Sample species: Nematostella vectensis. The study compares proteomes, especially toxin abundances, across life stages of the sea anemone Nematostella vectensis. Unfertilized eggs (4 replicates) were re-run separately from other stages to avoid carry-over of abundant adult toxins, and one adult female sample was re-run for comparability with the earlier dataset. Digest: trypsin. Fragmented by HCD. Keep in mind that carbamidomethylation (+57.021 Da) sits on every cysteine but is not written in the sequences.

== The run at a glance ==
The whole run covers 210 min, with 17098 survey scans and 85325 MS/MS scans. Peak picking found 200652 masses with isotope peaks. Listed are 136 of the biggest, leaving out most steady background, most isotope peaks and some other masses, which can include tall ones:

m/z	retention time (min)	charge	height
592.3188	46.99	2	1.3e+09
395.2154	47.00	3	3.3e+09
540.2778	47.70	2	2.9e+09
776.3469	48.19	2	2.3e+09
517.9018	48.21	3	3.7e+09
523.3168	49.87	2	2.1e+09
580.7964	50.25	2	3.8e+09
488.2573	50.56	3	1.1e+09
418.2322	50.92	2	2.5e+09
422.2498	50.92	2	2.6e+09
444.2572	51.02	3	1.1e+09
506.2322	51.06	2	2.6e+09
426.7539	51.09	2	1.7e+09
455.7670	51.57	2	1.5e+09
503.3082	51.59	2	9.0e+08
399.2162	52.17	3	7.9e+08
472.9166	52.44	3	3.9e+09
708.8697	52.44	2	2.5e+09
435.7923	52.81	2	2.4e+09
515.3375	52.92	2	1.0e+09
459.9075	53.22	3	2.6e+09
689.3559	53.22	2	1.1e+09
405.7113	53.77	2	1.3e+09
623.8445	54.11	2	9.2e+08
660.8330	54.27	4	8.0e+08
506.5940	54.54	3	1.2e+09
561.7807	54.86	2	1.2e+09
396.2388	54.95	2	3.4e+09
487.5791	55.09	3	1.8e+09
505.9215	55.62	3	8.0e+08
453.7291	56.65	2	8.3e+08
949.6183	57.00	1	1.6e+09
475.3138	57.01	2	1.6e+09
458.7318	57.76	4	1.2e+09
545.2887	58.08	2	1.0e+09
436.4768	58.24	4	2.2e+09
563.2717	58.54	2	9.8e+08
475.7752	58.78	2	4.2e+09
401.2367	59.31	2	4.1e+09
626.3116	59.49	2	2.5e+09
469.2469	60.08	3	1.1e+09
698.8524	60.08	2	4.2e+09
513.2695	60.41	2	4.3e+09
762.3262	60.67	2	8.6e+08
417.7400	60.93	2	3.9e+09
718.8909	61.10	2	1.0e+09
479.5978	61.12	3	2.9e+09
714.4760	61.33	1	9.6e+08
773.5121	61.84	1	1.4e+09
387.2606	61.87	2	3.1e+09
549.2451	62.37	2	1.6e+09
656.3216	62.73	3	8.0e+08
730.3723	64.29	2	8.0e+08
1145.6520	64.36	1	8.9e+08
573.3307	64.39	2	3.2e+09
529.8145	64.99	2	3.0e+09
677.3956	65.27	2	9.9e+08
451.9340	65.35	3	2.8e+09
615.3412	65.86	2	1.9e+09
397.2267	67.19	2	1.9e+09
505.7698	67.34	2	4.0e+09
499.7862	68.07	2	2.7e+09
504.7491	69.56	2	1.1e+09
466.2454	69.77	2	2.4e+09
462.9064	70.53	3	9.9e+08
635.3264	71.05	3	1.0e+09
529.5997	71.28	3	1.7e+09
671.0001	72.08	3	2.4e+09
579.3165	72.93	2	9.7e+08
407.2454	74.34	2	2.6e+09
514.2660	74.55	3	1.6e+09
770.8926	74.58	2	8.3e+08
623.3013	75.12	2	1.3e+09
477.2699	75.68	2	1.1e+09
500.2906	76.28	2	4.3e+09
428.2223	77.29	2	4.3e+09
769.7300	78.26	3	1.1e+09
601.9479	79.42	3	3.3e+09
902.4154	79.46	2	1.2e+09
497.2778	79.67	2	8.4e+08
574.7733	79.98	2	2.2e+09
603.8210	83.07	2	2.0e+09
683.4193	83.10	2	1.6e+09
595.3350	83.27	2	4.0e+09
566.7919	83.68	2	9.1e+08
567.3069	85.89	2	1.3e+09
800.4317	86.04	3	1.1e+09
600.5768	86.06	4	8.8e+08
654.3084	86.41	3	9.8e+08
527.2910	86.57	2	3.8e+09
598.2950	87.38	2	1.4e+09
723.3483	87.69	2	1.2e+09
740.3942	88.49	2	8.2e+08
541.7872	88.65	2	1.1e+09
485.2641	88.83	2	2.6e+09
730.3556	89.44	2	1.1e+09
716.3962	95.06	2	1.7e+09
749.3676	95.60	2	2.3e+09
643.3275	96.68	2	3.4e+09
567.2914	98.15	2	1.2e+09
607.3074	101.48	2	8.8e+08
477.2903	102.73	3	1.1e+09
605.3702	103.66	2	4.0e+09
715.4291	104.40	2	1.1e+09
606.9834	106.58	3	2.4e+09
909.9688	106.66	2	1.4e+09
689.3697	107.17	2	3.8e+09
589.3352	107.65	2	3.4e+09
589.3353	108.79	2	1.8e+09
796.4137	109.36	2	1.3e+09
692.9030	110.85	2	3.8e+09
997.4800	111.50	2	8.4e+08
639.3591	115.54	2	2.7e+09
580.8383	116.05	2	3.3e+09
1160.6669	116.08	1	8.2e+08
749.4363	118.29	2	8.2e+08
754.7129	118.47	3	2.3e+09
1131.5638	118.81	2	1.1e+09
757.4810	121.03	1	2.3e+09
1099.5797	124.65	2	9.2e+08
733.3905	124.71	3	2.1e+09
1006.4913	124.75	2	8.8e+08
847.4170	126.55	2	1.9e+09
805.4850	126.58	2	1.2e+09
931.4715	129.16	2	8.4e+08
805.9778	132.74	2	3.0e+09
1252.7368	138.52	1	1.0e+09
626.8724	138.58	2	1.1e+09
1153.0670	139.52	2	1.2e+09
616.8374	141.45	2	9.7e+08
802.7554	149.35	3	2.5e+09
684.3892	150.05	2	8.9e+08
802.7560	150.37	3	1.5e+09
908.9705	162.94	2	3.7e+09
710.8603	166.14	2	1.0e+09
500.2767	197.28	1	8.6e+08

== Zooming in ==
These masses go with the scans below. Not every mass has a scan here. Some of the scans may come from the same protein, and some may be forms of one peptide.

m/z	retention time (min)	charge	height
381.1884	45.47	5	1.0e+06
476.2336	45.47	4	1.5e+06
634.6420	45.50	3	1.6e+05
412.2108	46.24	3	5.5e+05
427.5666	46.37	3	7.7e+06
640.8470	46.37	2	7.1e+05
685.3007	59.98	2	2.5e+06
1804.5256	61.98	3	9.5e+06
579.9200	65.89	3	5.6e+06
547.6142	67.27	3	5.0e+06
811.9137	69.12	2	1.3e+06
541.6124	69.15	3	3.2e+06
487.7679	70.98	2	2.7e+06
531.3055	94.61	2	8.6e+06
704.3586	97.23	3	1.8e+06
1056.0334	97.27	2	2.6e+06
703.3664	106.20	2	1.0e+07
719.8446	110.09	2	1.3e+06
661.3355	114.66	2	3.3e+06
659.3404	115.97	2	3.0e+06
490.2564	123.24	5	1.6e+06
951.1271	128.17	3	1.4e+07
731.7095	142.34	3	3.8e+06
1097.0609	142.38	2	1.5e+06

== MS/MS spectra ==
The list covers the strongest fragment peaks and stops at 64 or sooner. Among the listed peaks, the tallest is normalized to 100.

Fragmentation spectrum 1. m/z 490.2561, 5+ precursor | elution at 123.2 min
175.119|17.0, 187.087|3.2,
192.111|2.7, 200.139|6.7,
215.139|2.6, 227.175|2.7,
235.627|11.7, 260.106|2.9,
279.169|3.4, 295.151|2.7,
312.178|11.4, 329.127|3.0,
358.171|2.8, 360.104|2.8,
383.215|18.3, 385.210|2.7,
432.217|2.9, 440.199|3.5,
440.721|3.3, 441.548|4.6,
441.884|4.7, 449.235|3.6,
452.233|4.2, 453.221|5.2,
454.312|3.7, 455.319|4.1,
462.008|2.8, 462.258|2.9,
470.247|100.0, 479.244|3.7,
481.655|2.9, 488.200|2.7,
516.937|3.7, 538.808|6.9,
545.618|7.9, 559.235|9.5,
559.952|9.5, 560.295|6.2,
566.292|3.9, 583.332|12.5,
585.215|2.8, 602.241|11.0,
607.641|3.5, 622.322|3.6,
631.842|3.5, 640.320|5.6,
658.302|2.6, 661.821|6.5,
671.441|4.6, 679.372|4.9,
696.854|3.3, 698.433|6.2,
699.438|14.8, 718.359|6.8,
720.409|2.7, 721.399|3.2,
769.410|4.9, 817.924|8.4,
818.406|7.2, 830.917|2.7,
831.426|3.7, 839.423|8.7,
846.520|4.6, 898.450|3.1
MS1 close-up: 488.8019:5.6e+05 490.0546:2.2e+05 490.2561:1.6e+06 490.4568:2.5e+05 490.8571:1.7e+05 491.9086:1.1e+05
Rank 1: ARDEDVKEGLGH(ox)LLEWISAHR
ID confidence: outside chance
Alternative assignments: nothing close
Source protein: Decapping nuclease (NEMVEDRAFT_v1g143699, A7T2Z4), if the peptide is right
Annotation:
- y4, 470.247
- y3, 383.215
- y1, 175.119
- y5, 583.332
- y4(2+), 235.627
- y2, 312.178
- y4-NH3, 453.221
- y6, 769.410
- b12(3+), 441.884
- y4-H2O, 452.233
- b15-H2O(2+) iso1, 831.426
- y7-H2O(2+), 440.721
- y7, 898.450
- int(DED), 360.104
- b15-H2O(2+), 830.917
- int(LL), 227.175
- y2-NH3, 295.151
- y6(2+), 385.210
- y3(2+), 192.111

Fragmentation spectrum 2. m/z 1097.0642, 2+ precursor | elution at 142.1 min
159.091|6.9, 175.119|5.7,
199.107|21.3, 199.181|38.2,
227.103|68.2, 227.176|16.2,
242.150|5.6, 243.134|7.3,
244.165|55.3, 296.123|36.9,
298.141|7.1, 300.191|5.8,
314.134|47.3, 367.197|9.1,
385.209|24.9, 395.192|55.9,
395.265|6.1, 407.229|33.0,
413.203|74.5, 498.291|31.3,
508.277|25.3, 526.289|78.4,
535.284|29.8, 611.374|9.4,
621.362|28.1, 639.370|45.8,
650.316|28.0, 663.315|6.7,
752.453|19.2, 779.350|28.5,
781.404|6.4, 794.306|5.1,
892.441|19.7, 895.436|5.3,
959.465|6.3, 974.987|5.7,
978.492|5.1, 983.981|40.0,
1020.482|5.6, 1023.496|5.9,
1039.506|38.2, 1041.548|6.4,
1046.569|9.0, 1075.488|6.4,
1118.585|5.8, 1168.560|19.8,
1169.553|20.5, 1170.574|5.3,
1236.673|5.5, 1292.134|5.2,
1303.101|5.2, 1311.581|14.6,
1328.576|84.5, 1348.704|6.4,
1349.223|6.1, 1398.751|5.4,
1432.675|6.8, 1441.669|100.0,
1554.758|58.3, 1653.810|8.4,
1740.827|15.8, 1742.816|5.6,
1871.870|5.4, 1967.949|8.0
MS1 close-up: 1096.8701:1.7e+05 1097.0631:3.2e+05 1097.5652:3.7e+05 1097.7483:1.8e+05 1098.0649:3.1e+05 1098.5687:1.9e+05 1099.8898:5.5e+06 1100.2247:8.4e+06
Rank 1: LIPESVIICEFLEDQYPK
ID confidence: secure
Alternative assignments: nothing close
Source protein: Glutathione S-transferase omega (NEMVEDRAFT_v1g202412, A7RUN2)
Annotation:
- y11, 1441.669
- y10, 1328.576
- int(PESVI), 526.289
- int(PESV), 413.203
- int(PE), 227.103
- y12, 1554.758
- y2, 244.165
- int(PES), 314.134
- b6, 639.370
- y16(2+), 983.981
- y8, 1039.506
- a2, 199.181
- int(PES-H2O), 296.123
- y3, 407.229
- y4, 535.284
- y6, 779.350
- b6-H2O, 621.362
- y5, 650.316
- int(PE-CO), 199.107
- y9 iso1, 1169.553
- y9, 1168.560
- y7, 892.441
- b7, 752.453
- b2, 227.176
- y14, 1740.827
- y10-NH3, 1311.581
- a6, 611.374
- y13, 1653.810
- int(LE), 243.134
- int(SVI), 300.191
- y16-H2O(2+), 974.987

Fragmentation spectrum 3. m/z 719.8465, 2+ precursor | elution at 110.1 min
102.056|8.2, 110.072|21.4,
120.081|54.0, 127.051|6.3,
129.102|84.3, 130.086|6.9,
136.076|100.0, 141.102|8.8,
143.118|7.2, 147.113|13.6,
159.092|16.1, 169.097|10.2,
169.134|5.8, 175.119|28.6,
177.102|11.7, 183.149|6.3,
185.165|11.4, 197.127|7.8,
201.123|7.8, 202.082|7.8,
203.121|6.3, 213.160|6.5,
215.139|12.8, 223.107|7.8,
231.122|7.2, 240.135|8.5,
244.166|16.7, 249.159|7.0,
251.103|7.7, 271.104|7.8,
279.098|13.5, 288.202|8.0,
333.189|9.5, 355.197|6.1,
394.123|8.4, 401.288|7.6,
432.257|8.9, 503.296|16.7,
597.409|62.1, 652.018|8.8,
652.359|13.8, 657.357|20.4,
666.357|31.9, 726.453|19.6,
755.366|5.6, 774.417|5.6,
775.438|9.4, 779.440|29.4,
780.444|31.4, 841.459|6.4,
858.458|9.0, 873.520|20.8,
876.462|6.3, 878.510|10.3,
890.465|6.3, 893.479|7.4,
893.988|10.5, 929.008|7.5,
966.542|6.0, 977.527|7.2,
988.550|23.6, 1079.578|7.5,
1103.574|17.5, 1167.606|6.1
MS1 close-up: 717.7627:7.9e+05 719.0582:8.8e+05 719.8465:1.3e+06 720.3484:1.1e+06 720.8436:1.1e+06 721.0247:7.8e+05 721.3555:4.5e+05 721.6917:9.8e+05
Rank 1: GDYDDFEPVLLR
ID confidence: secure
Alternative assignments: nothing close
Source protein: Gelsolin-like domain-containing protein (NEMVEDRAFT_v1g177729, A7RGU9)
Annotation:
- Imm-Y, 136.076
- y5, 597.409
- Imm-F, 120.081
- y1, 175.119
- y8, 988.550
- y7, 873.520
- y6, 726.453
- y9, 1103.574
- int(DYD), 394.123
- Imm-E, 102.056
- y2, 288.202
- y3, 401.288
Probable second peptide in the scan: GALKEAGFTLSNSVLYAVSAR, charge 3, m/z 718.72; its peaks: y3 333.189, y4 432.257, y5 503.296, y6 666.357, b8 774.417, y7 779.440, y8 878.510, y10 1079.578

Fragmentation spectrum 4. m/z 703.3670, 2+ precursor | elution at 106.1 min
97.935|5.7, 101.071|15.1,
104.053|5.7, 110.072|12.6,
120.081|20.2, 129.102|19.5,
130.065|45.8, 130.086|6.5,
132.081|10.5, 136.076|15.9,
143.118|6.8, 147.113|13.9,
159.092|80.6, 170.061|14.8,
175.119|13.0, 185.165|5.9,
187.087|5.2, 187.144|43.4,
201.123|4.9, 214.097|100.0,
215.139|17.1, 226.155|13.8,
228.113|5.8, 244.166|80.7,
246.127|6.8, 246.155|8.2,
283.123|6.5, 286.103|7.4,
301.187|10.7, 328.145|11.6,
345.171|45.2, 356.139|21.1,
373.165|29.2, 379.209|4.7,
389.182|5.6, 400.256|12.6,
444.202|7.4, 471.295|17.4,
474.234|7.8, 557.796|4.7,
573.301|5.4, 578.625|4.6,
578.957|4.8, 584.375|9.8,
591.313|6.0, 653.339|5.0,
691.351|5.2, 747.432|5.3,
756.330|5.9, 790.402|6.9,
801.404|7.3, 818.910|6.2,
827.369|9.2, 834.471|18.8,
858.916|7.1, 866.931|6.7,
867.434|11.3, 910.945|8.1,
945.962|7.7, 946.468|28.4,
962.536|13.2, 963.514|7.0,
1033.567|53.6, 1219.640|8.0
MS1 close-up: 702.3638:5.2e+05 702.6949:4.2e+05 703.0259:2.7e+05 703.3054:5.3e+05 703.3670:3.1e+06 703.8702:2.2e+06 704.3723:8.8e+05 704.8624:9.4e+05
Rank 1: WWAQSYLAGVPK
ID confidence: secure
Alternative assignments: nothing close
Source protein: Decapping nuclease (NEMVEDRAFT_v1g143699, A7T2Z4)
Annotation:
- y2, 244.166
- Imm-W, 159.092
- y10, 1033.567
- a2, 345.171
- b2, 373.165
- y1-H2O, 129.102
- y8, 834.471
- y5, 471.295
- Imm-Y, 136.076
- Imm-Q, 101.071
- y1, 147.113
- y2-H2O, 226.155
- y9, 962.536
- y4, 400.256
- y6, 584.375
- y11, 1219.640
- b3, 444.202
- y1-NH3, 130.086
- y7, 747.432

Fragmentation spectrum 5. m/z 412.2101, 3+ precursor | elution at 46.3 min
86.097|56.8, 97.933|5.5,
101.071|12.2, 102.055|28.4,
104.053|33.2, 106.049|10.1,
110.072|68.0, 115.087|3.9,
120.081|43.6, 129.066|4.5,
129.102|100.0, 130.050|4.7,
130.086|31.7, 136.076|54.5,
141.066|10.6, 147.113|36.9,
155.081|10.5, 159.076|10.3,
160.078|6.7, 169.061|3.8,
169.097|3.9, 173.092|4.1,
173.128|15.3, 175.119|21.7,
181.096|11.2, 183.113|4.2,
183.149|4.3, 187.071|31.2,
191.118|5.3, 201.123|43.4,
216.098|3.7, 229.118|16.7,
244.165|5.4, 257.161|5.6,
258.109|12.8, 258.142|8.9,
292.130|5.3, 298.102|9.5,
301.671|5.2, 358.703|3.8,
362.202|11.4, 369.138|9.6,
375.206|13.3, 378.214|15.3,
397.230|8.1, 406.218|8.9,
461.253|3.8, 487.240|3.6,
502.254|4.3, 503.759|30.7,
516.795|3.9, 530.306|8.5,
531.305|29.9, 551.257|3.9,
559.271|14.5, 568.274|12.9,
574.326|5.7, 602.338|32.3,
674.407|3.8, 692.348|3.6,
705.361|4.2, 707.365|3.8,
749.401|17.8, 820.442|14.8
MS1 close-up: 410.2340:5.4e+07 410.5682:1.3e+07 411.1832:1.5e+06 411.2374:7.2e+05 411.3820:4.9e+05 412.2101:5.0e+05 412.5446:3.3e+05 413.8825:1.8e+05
Rank 1: VEGEAFANNRK
ID confidence: secure
Alternative assignments: nothing close
Source protein: Activator of Hsp90 ATPase AHSA1-like N-terminal domain-containing protein (NEMVEDRAFT_v1g118846, A7SHS1)
Annotation:
- y1-H2O, 129.102
- Imm-F, 120.081
- a2, 201.123
- y1, 147.113
- y5, 602.338
- y1-NH3, 130.086
- y9(2+), 503.759
- y4, 531.305
- Imm-E, 102.055
- y6, 749.401
- b2, 229.118
- y7, 820.442
- y10-H2O(2+), 559.271
- y6(2+), 375.206
- y10(2+), 568.274
- int(GEA), 258.109
- a3, 258.142
- y5(2+), 301.671

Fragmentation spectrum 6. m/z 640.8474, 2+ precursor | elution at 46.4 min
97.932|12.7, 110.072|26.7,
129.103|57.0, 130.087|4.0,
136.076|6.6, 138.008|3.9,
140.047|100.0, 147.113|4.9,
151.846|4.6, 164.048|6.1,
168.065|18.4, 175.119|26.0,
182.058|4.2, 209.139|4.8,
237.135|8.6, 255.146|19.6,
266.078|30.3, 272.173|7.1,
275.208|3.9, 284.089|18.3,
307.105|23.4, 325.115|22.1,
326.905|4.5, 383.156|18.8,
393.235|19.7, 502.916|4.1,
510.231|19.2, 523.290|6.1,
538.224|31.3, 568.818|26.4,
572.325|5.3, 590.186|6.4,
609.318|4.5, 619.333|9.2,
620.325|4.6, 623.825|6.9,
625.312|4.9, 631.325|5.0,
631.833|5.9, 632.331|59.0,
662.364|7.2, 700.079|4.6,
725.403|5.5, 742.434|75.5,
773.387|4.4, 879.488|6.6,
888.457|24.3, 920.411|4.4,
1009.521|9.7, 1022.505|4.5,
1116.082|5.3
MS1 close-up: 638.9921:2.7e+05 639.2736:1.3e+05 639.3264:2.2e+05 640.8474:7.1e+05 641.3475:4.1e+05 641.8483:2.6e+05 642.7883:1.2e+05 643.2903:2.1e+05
Rank 1: HVRPEVYQPR
ID confidence: secure
Alternative assignments: nothing close
Source protein: Gelsolin-like domain-containing protein (NEMVEDRAFT_v1g177729, A7RGU9)
Annotation:
- prec-NH3(2+), 632.331
- Imm-H, 110.072
- y1, 175.119
- y7, 888.457
- b3, 393.235
- y2-NH3, 255.146
- b8, 1009.521
- b5, 619.333
- b2, 237.135
- y5, 662.364
- y2, 272.173
- Imm-Y, 136.076
- y9(2+), 572.325
- a2, 209.139
- y6-H2O, 773.387

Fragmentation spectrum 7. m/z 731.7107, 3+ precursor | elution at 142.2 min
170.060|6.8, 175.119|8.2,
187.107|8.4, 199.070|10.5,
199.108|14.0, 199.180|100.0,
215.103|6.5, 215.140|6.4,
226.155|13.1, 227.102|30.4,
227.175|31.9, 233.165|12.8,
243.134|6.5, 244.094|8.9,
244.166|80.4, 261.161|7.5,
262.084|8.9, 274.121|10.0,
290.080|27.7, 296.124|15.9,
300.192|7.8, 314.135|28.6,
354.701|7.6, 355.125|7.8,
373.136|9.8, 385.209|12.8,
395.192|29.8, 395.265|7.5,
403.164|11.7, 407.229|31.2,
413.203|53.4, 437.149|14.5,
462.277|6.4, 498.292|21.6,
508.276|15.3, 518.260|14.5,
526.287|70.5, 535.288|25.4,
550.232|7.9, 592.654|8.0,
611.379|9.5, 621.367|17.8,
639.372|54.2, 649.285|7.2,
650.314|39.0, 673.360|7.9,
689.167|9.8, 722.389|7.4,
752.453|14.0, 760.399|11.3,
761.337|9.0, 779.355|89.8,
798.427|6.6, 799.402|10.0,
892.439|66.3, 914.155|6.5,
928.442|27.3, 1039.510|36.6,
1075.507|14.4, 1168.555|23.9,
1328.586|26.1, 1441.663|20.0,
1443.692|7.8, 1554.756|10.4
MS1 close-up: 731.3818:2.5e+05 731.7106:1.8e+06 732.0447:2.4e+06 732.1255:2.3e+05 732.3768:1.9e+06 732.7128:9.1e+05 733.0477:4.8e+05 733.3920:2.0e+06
The same neutral mass as scan 2, in a different charge state and at about the same time. Recurring here: that scan's y5, y6, y7, y8, y9, y10, y11 and y12.
Rank 1: LIPESVIICEFLEDQYPK
ID confidence: secure
Alternative assignments: nothing close
Source protein: Glutathione S-transferase omega (NEMVEDRAFT_v1g202412, A7RUN2)
Annotation:
- a2, 199.180
- y6, 779.355
- y2, 244.166
- int(PESVI), 526.287
- y7, 892.439
- b6, 639.372
- int(PESV), 413.203
- y5, 650.314
- y8, 1039.510
- b2, 227.175
- y3, 407.229
- int(PE), 227.102
- int(PES), 314.135
- int(CE), 290.080
- y10, 1328.586
- y4, 535.288
- y9, 1168.555
- y11, 1441.663
- b6-H2O, 621.367
- int(PES-H2O), 296.124
- int(CEF), 437.149
- y4-NH3, 518.260
- int(PE-CO), 199.108
- b7, 752.453
- y2-H2O, 226.155
- int(FL-CO), 233.165
- int(ICE), 403.164
- y12, 1554.756
- int(IC), 274.121
- int(EDQ), 373.136
- a6, 611.379
- int(CE-CO), 262.084
- int(DQ), 244.094
- int(SV), 187.107
- int(ICEF), 550.232
- int(EDQ-H2O), 355.125
- int(SVI), 300.192
- int(FL), 261.161
- int(LE), 243.134
- int(LE-CO), 215.140

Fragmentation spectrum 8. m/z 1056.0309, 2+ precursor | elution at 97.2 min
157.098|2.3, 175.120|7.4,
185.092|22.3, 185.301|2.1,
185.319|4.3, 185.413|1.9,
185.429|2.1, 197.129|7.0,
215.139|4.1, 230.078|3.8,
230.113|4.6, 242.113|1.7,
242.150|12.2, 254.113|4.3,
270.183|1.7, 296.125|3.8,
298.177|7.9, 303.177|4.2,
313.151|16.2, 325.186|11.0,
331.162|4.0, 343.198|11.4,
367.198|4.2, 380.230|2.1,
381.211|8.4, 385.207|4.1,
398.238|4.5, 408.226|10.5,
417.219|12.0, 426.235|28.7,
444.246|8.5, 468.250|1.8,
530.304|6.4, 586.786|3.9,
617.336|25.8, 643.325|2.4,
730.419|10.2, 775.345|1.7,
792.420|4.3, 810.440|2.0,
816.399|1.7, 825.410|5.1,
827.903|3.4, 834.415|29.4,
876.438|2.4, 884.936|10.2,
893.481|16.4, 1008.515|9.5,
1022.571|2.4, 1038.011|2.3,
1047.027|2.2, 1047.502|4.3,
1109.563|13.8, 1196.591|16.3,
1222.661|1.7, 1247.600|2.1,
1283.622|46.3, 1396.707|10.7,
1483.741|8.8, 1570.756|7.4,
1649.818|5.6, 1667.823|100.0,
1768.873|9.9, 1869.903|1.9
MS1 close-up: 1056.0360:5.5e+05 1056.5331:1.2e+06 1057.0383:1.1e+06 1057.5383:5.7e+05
Rank 1: GALTTPSSLSSTDYLSLNQR
ID confidence: secure
Alternative assignments: nothing close
Source protein: Isocitrate dehydrogenase [NAD] subunit, mitochondrial (NEMVEDRAFT_v1g173016, A7SPW9)
Annotation:
- y15, 1667.823
- y11, 1283.622
- y15(2+), 834.415
- b5-H2O, 426.235
- y5, 617.336
- int(PS), 185.092
- y7, 893.481
- y10, 1196.591
- y9, 1109.563
- b3, 242.150
- y3, 417.219
- b4, 343.198
- b4-H2O, 325.186
- y12, 1396.707
- y16(2+), 884.936
- y6, 730.419
- y16, 1768.873
- y8, 1008.515
- y13, 1483.741
- b5, 444.246
- y14, 1570.756
- y1, 175.120
- int(LT-H2O), 197.129
- y4, 530.304
- y15-H2O, 1649.818
- y15-H2O(2+), 825.410
- y2, 303.177
- int(LT), 215.139
- int(PSSL), 385.207
- y16-NH3(2+), 876.438
- int(PS-CO), 157.098
- prec-H2O(2+), 1047.027
- b9-H2O, 810.440
- y17, 1869.903

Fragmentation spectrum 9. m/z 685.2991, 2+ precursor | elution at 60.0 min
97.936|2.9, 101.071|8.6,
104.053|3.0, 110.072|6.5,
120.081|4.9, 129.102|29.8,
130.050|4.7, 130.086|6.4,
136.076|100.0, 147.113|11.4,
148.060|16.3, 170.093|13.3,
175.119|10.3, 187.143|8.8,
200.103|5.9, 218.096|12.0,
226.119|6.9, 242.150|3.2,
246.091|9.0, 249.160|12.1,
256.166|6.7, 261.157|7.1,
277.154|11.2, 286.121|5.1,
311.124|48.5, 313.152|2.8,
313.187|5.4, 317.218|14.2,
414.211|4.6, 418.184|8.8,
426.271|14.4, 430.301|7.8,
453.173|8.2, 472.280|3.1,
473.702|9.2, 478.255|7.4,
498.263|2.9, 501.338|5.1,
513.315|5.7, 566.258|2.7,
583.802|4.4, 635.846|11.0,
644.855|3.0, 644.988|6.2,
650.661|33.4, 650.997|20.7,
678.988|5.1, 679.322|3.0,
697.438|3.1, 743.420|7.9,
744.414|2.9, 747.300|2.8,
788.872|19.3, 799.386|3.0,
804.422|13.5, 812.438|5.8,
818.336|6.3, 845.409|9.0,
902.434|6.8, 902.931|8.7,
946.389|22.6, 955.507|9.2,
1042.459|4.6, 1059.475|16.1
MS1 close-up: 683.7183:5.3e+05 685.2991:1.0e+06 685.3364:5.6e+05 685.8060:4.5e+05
Rank 1: NMDKEEAQLYE
ID confidence: secure
Alternative assignments: nothing close
Source protein: Glutathione S-transferase omega (NEMVEDRAFT_v1g202412, A7RUN2)
Annotation:
- Imm-Y, 136.076
- y2, 311.124
- b8, 946.389
- y1, 148.060
- b9, 1059.475
- a2, 218.096
- b8(2+), 473.702
- b2, 246.091
- Imm-Q, 101.071
- b7, 818.336
- int(AQL), 313.187
- y1-H2O, 130.050
- b9-NH3, 1042.459
- Imm-M, 104.053
- b6, 747.300

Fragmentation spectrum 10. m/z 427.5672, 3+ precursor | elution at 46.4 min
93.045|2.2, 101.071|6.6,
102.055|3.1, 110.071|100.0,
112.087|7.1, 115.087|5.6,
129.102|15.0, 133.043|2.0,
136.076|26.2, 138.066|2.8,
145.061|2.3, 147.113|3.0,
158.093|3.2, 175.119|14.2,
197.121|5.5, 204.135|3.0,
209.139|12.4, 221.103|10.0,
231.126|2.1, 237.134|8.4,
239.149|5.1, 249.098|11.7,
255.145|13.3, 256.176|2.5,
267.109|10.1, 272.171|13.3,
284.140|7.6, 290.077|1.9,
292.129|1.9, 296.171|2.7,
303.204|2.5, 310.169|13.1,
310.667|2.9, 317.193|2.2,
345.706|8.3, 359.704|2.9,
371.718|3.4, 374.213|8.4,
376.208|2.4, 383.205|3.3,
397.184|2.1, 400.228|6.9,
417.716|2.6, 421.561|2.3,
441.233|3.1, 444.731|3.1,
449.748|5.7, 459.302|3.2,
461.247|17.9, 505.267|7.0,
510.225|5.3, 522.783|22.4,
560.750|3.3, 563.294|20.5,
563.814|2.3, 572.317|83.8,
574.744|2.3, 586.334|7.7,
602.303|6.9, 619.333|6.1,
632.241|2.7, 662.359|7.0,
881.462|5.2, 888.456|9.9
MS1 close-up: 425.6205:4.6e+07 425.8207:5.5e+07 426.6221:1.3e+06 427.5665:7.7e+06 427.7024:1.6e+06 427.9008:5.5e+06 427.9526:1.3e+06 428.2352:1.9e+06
The same neutral mass as scan 6, at another charge and at about the same time. Recurring here: scan 6's b2, b5, y1, y2, y5, y7 and y9(2+).
Rank 1: HVRPEVYQPR
ID confidence: secure
Alternative assignments: nothing close
Source protein: Gelsolin-like domain-containing protein (NEMVEDRAFT_v1g177729, A7RGU9)
Annotation:
- Imm-H, 110.071
- y9(2+), 572.317
- Imm-Y, 136.076
- y8(2+), 522.783
- y4, 563.294
- y1, 175.119
- y2-NH3, 255.145
- y2, 272.171
- b5(2+), 310.169
- a2, 209.139
- y7, 888.456
- b2, 237.134
- Imm-R-NH3, 112.087
- b8(2+), 505.267
- y5, 662.359
- y3, 400.228
- b5-NH3, 602.303
- Imm-Q, 101.071
- b5, 619.333
- b3(2+), 197.121
- b7, 881.462
- y3-NH3, 383.205
- y1-NH3, 158.093
- Imm-E, 102.055
- b7(2+), 441.233
- y7(2+), 444.731
- b6(2+), 359.704
- int(VR), 256.176
- b3-NH3, 376.208
- prec-H2O(3+), 421.561
- int(YQ), 292.129

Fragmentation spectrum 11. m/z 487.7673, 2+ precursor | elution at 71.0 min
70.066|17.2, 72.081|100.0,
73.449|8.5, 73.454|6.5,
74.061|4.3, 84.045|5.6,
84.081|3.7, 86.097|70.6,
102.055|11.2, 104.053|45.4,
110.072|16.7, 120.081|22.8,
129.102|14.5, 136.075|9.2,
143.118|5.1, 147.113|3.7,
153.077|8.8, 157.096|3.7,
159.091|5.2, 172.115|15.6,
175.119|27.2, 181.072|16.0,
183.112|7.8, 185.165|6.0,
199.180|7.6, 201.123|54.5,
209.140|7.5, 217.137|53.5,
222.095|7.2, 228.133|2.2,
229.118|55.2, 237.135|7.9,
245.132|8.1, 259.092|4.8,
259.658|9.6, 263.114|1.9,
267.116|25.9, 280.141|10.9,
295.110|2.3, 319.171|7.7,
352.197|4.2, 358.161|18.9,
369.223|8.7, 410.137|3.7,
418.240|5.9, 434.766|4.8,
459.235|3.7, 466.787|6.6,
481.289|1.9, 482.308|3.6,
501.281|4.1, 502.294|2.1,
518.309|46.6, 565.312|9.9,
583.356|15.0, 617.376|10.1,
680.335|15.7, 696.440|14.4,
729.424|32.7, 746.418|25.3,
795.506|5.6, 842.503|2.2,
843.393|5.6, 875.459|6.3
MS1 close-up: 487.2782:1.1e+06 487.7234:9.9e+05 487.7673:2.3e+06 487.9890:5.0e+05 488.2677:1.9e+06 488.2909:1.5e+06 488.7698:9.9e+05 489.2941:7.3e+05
Rank 1: VEEVPFVR
ID confidence: secure
Alternative assignments: nothing close
Source protein: Gelsolin-like domain-containing protein (NEMVEDRAFT_v1g177729, A7RGU9)
Annotation:
- Imm-V, 72.081
- b2, 229.118
- a2, 201.123
- y4, 518.309
- y1, 175.119
- y6, 746.418
- Imm-F, 120.081
- b3, 358.161
- Imm-P, 70.066
- Imm-E, 102.055
- y5, 617.376
- y4(2+), 259.658
- y7, 875.459
- Imm-E-H2O, 84.045
- int(EE), 259.092
- y4-NH3, 501.281

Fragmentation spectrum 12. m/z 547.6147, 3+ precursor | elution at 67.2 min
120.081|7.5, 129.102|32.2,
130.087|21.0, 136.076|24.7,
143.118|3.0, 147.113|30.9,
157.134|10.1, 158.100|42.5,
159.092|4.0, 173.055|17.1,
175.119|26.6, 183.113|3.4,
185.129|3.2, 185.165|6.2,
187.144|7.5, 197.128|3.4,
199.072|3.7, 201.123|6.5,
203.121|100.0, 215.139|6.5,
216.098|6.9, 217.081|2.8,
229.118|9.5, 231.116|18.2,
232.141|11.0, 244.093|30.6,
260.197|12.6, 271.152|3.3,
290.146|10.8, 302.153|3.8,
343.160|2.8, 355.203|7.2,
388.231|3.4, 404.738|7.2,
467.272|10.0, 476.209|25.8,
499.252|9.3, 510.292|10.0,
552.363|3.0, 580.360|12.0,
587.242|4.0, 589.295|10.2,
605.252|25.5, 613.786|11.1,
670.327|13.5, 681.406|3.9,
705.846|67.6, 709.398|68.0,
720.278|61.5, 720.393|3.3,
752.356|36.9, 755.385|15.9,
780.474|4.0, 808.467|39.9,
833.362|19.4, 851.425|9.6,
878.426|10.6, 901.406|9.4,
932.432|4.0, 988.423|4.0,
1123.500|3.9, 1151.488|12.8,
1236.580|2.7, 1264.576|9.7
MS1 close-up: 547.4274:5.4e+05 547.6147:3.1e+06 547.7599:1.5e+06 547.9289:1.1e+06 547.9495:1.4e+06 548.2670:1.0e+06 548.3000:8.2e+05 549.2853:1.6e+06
Rank 1: GGRPVIEVIDEGEDR
ID confidence: secure
Alternative assignments: nothing close
Source protein: Gelsolin-like domain-containing protein (NEMVEDRAFT_v1g177729, A7RGU9)
Annotation:
- b7, 709.398
- y6, 720.278
- b8, 808.467
- y1, 175.119
- y4, 476.209
- y5, 605.252
- y7, 833.362
- y13-NH3(2+), 755.385
- b6, 580.360
- y2, 290.146
- b5, 467.272
- b8(2+), 404.738
- b7(2+), 355.203
- y8, 932.432
- a8, 780.474
- y5-H2O, 587.242
- a7, 681.406
- b3, 271.152
- a6, 552.363

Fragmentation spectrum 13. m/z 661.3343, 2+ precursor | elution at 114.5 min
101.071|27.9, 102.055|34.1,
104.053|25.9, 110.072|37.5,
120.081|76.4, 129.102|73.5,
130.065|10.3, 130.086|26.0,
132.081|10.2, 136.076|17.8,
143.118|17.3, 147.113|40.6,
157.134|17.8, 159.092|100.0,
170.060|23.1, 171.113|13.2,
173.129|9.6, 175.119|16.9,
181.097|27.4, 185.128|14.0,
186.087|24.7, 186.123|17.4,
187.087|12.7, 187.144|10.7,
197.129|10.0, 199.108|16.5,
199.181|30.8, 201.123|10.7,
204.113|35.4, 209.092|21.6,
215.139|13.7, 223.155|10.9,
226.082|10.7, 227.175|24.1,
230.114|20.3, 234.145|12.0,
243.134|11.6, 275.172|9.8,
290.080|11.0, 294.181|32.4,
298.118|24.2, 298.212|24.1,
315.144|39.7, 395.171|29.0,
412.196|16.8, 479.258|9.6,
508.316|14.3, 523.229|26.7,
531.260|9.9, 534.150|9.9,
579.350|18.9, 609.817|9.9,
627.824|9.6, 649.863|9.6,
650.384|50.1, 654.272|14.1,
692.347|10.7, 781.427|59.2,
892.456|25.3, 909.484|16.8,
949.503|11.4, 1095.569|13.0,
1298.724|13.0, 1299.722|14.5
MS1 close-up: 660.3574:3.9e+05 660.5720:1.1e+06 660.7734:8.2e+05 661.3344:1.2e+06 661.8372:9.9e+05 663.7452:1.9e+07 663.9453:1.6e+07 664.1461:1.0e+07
Rank 1: EPWQMAATLFK
ID confidence: secure
Alternative assignments: nothing close
Source protein: Decapping nuclease (NEMVEDRAFT_v1g143699, A7T2Z4)
Annotation:
- Imm-W, 159.092
- Imm-F, 120.081
- y1-H2O, 129.102
- y7, 781.427
- y6, 650.384
- y1, 147.113
- int(WQ), 315.144
- a1, 102.055
- y2, 294.181
- b3-H2O, 395.171
- Imm-Q, 101.071
- b4-H2O, 523.229
- y1-NH3, 130.086
- Imm-M, 104.053
- y8-NH3, 892.456
- b2-H2O, 209.092
- y5, 579.350
- int(PWQ), 412.196
- y8, 909.484
- a2, 199.108
- y4, 508.316
- b5-H2O, 654.272
- int(TL), 215.139
- y9, 1095.569
- int(TL-CO), 187.144
- int(TL-H2O), 197.129

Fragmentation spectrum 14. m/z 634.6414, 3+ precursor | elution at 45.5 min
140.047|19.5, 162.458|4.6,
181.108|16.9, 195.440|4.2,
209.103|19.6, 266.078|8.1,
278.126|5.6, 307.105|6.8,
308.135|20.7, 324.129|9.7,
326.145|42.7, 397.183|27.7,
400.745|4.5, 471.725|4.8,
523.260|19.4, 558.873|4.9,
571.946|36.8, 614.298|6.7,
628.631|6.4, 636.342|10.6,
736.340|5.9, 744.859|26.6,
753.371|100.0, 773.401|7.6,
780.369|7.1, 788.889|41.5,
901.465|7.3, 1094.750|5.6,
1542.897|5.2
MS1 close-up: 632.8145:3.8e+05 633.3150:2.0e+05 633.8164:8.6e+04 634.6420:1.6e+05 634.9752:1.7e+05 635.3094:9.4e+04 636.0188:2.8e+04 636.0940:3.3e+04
Rank 1: TSHAPQNHQQHLSFNR
ID confidence: probable
Alternative assignments: nothing close
Source protein: a variant or close relative of Decapping nuclease (NEMVEDRAFT_v1g143699, A7T2Z4)
Annotation:
- y12(2+), 753.371
- b3, 326.145
- y13(2+), 788.889
- y14(3+), 571.946
- b4, 397.183
- y12-NH3(2+), 744.859
- b3-H2O, 308.135
- int(HA), 209.103
- y4, 523.260
- int(HA-CO), 181.108
- y5, 636.342
- y6, 773.401
- y7, 901.465
- y13-NH3(2+), 780.369
- prec-H2O(3+), 628.631
- b7, 736.340

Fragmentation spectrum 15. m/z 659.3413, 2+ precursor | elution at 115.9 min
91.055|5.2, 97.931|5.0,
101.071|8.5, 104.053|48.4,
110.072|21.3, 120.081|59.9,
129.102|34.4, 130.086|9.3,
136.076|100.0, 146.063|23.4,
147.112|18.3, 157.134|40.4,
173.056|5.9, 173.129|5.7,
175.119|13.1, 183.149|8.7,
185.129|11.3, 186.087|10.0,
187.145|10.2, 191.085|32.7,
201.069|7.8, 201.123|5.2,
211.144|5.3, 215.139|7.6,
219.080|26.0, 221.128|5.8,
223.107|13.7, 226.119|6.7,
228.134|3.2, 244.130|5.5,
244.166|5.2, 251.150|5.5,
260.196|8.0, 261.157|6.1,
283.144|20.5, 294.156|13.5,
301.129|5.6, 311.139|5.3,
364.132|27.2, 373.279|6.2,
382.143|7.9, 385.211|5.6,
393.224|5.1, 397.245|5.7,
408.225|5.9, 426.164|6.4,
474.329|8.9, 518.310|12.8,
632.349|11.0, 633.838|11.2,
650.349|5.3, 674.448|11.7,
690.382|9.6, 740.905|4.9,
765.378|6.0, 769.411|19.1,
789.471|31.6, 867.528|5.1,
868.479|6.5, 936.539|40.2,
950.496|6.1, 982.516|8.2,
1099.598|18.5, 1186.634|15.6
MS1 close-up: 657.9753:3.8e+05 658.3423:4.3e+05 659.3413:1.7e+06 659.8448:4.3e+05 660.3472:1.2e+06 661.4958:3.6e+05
Rank 1: MSYFDSLTILK
ID confidence: secure
Alternative assignments: nothing close
Source protein: Gelsolin-like domain-containing protein (NEMVEDRAFT_v1g177729, A7RGU9)
Annotation:
- Imm-Y, 136.076
- Imm-F, 120.081
- Imm-M, 104.053
- y8, 936.539
- y1-H2O, 129.102
- a2, 191.085
- y7, 789.471
- b3-H2O, 364.132
- b2, 219.080
- int(YF-CO), 283.144
- y9, 1099.598
- y1, 147.112
- y10, 1186.634
- y6, 674.448
- int(LT-CO), 187.145
- y1-NH3, 130.086
- y4, 474.329
- y2, 260.196
- b3, 382.143
- b2-H2O, 201.069
- int(LT), 215.139
- int(YFD), 426.164
- y3, 373.279
- int(SL-CO), 173.129
- int(YF), 311.139
- int(SL), 201.123

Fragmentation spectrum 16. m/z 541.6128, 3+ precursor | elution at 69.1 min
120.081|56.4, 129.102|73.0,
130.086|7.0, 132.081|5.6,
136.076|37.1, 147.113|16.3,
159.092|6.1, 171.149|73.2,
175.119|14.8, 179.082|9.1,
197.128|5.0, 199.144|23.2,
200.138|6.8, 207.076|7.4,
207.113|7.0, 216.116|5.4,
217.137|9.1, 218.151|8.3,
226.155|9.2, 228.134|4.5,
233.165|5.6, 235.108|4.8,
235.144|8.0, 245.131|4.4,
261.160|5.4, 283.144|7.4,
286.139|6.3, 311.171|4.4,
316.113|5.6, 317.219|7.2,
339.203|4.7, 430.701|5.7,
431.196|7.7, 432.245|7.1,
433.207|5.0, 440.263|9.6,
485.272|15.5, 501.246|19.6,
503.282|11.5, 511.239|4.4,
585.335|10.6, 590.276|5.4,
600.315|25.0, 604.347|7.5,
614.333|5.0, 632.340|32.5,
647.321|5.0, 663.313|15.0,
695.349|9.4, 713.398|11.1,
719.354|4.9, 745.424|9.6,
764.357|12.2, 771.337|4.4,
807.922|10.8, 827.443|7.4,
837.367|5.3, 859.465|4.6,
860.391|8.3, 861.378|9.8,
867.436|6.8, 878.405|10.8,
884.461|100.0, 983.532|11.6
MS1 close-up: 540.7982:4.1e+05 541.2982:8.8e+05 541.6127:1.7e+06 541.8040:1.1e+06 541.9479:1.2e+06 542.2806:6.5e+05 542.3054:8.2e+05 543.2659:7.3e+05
Rank 1: KADGLFLNTCADVAK
ID confidence: secure
Alternative assignments: nothing close
Source protein: Isocitrate dehydrogenase [NAD] subunit, mitochondrial (NEMVEDRAFT_v1g173016, A7SPW9)
Annotation:
- y1-H2O, 129.102
- Imm-F, 120.081
- b6, 632.340
- y1, 147.113
- b5, 485.272
- y6, 663.313
- y7, 764.357
- y5, 503.282
- y8, 878.405
- y8-NH3, 861.378
- b7, 745.424
- y8-H2O, 860.391
- y2, 218.151
- y8-NH3(2+), 431.196
- a6, 604.347
- y3, 317.219
- y4, 432.245
- y1-NH3, 130.086
- b2, 200.138
- int(DGL), 286.139
- y8-H2O(2+), 430.701
- int(DGLF), 433.207
- b6-H2O, 614.333
- b8, 859.465

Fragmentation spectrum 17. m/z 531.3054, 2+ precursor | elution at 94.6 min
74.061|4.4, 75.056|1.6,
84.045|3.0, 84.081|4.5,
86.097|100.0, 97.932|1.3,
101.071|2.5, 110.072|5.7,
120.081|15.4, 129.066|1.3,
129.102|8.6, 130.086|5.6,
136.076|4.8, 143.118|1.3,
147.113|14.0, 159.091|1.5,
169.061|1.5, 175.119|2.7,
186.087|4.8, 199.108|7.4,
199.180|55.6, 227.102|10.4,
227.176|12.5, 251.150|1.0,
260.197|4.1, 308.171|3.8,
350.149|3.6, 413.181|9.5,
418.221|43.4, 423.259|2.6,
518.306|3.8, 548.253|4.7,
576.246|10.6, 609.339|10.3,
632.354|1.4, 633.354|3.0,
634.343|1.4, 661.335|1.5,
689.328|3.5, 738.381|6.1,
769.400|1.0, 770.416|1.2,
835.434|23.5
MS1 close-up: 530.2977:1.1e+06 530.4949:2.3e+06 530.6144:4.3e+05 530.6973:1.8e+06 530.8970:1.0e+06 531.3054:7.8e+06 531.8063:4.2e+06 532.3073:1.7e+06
Rank 1: LLPEWYIK
ID confidence: secure
Alternative assignments: nothing close
Source protein: a variant or close relative of Decapping nuclease (NEMVEDRAFT_v1g143699, A7T2Z4)
Annotation:
- Imm-L/I, 86.097
- a2, 199.180
- y6(2+), 418.221
- y6, 835.434
- y1, 147.113
- b2, 227.176
- int(PEWY), 576.246
- int(PE), 227.102
- y4, 609.339
- int(PEW), 413.181
- y1-H2O, 129.102
- int(PE-CO), 199.108
- y5, 738.381
- y1-NH3, 130.086
- Imm-Y, 136.076
- Imm-K-NH3, 84.081
- y2, 260.197
- int(WY), 350.149
- int(PEWYI), 689.328
- Imm-E-H2O, 84.045
- y3, 423.259
- Imm-W, 159.091

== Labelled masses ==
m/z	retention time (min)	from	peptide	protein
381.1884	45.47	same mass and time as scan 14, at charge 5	TSHAPQNHQQHLSFNR	a variant or close relative of Decapping nuclease (A7T2Z4)
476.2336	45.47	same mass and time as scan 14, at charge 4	TSHAPQNHQQHLSFNR	a variant or close relative of Decapping nuclease (A7T2Z4)
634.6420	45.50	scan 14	TSHAPQNHQQHLSFNR	a variant or close relative of Decapping nuclease (A7T2Z4)
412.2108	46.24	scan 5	VEGEAFANNRK	Activator of Hsp90 ATPase AHSA1-like N-terminal domain-containing protein (A7SHS1)
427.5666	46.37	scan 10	HVRPEVYQPR	Gelsolin-like domain-containing protein (A7RGU9)
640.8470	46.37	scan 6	HVRPEVYQPR	Gelsolin-like domain-containing protein (A7RGU9)
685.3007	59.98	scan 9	NMDKEEAQLYE	Glutathione S-transferase omega (A7RUN2)
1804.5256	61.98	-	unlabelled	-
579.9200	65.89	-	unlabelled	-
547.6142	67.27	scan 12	GGRPVIEVIDEGEDR	Gelsolin-like domain-containing protein (A7RGU9)
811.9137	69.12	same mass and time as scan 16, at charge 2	KADGLFLNTCADVAK	Isocitrate dehydrogenase [NAD] subunit, mitochondrial (A7SPW9)
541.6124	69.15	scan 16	KADGLFLNTCADVAK	Isocitrate dehydrogenase [NAD] subunit, mitochondrial (A7SPW9)
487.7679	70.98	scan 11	VEEVPFVR	Gelsolin-like domain-containing protein (A7RGU9)
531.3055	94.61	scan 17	LLPEWYIK	a variant or close relative of Decapping nuclease (A7T2Z4)
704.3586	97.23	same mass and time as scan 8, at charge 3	GALTTPSSLSSTDYLSLNQR	Isocitrate dehydrogenase [NAD] subunit, mitochondrial (A7SPW9)
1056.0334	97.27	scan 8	GALTTPSSLSSTDYLSLNQR	Isocitrate dehydrogenase [NAD] subunit, mitochondrial (A7SPW9)
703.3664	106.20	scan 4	WWAQSYLAGVPK	Decapping nuclease (A7T2Z4)
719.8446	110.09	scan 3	GDYDDFEPVLLR	Gelsolin-like domain-containing protein (A7RGU9)
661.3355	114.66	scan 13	EPWQMAATLFK	Decapping nuclease (A7T2Z4)
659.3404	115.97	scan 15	MSYFDSLTILK	Gelsolin-like domain-containing protein (A7RGU9)
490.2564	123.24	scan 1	ARDEDVKEGLGH(ox)LLEWISAHR (only a guess)	Decapping nuclease (A7T2Z4), if the peptide is right
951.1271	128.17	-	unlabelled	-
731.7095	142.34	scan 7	LIPESVIICEFLEDQYPK	Glutathione S-transferase omega (A7RUN2)
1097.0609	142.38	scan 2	LIPESVIICEFLEDQYPK	Glutathione S-transferase omega (A7RUN2)

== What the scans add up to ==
- Scans 2, 7 and 9: 2 peptides of Glutathione S-transferase omega (NEMVEDRAFT_v1g202412, A7RUN2). These scans cover residues 79-96 and 225-235 of its 235 residues.
- Scans 3, 6, 10, 11, 12 and 15: 5 peptides of Gelsolin-like domain-containing protein (NEMVEDRAFT_v1g177729, A7RGU9). These scans cover residues 139-149, 158-167, 181-188, 233-247 and 265-276 of its 395 residues.
- Scans 4, 13, 14 and 17: 4 peptides of Decapping nuclease (NEMVEDRAFT_v1g143699, A7T2Z4) or of its close relatives. Scan 1 may belong here too.
- Scans 8 and 16: 2 peptides of Isocitrate dehydrogenase [NAD] subunit, mitochondrial (NEMVEDRAFT_v1g173016, A7SPW9). These scans cover residues 129-148 and 241-255 of its 402 residues.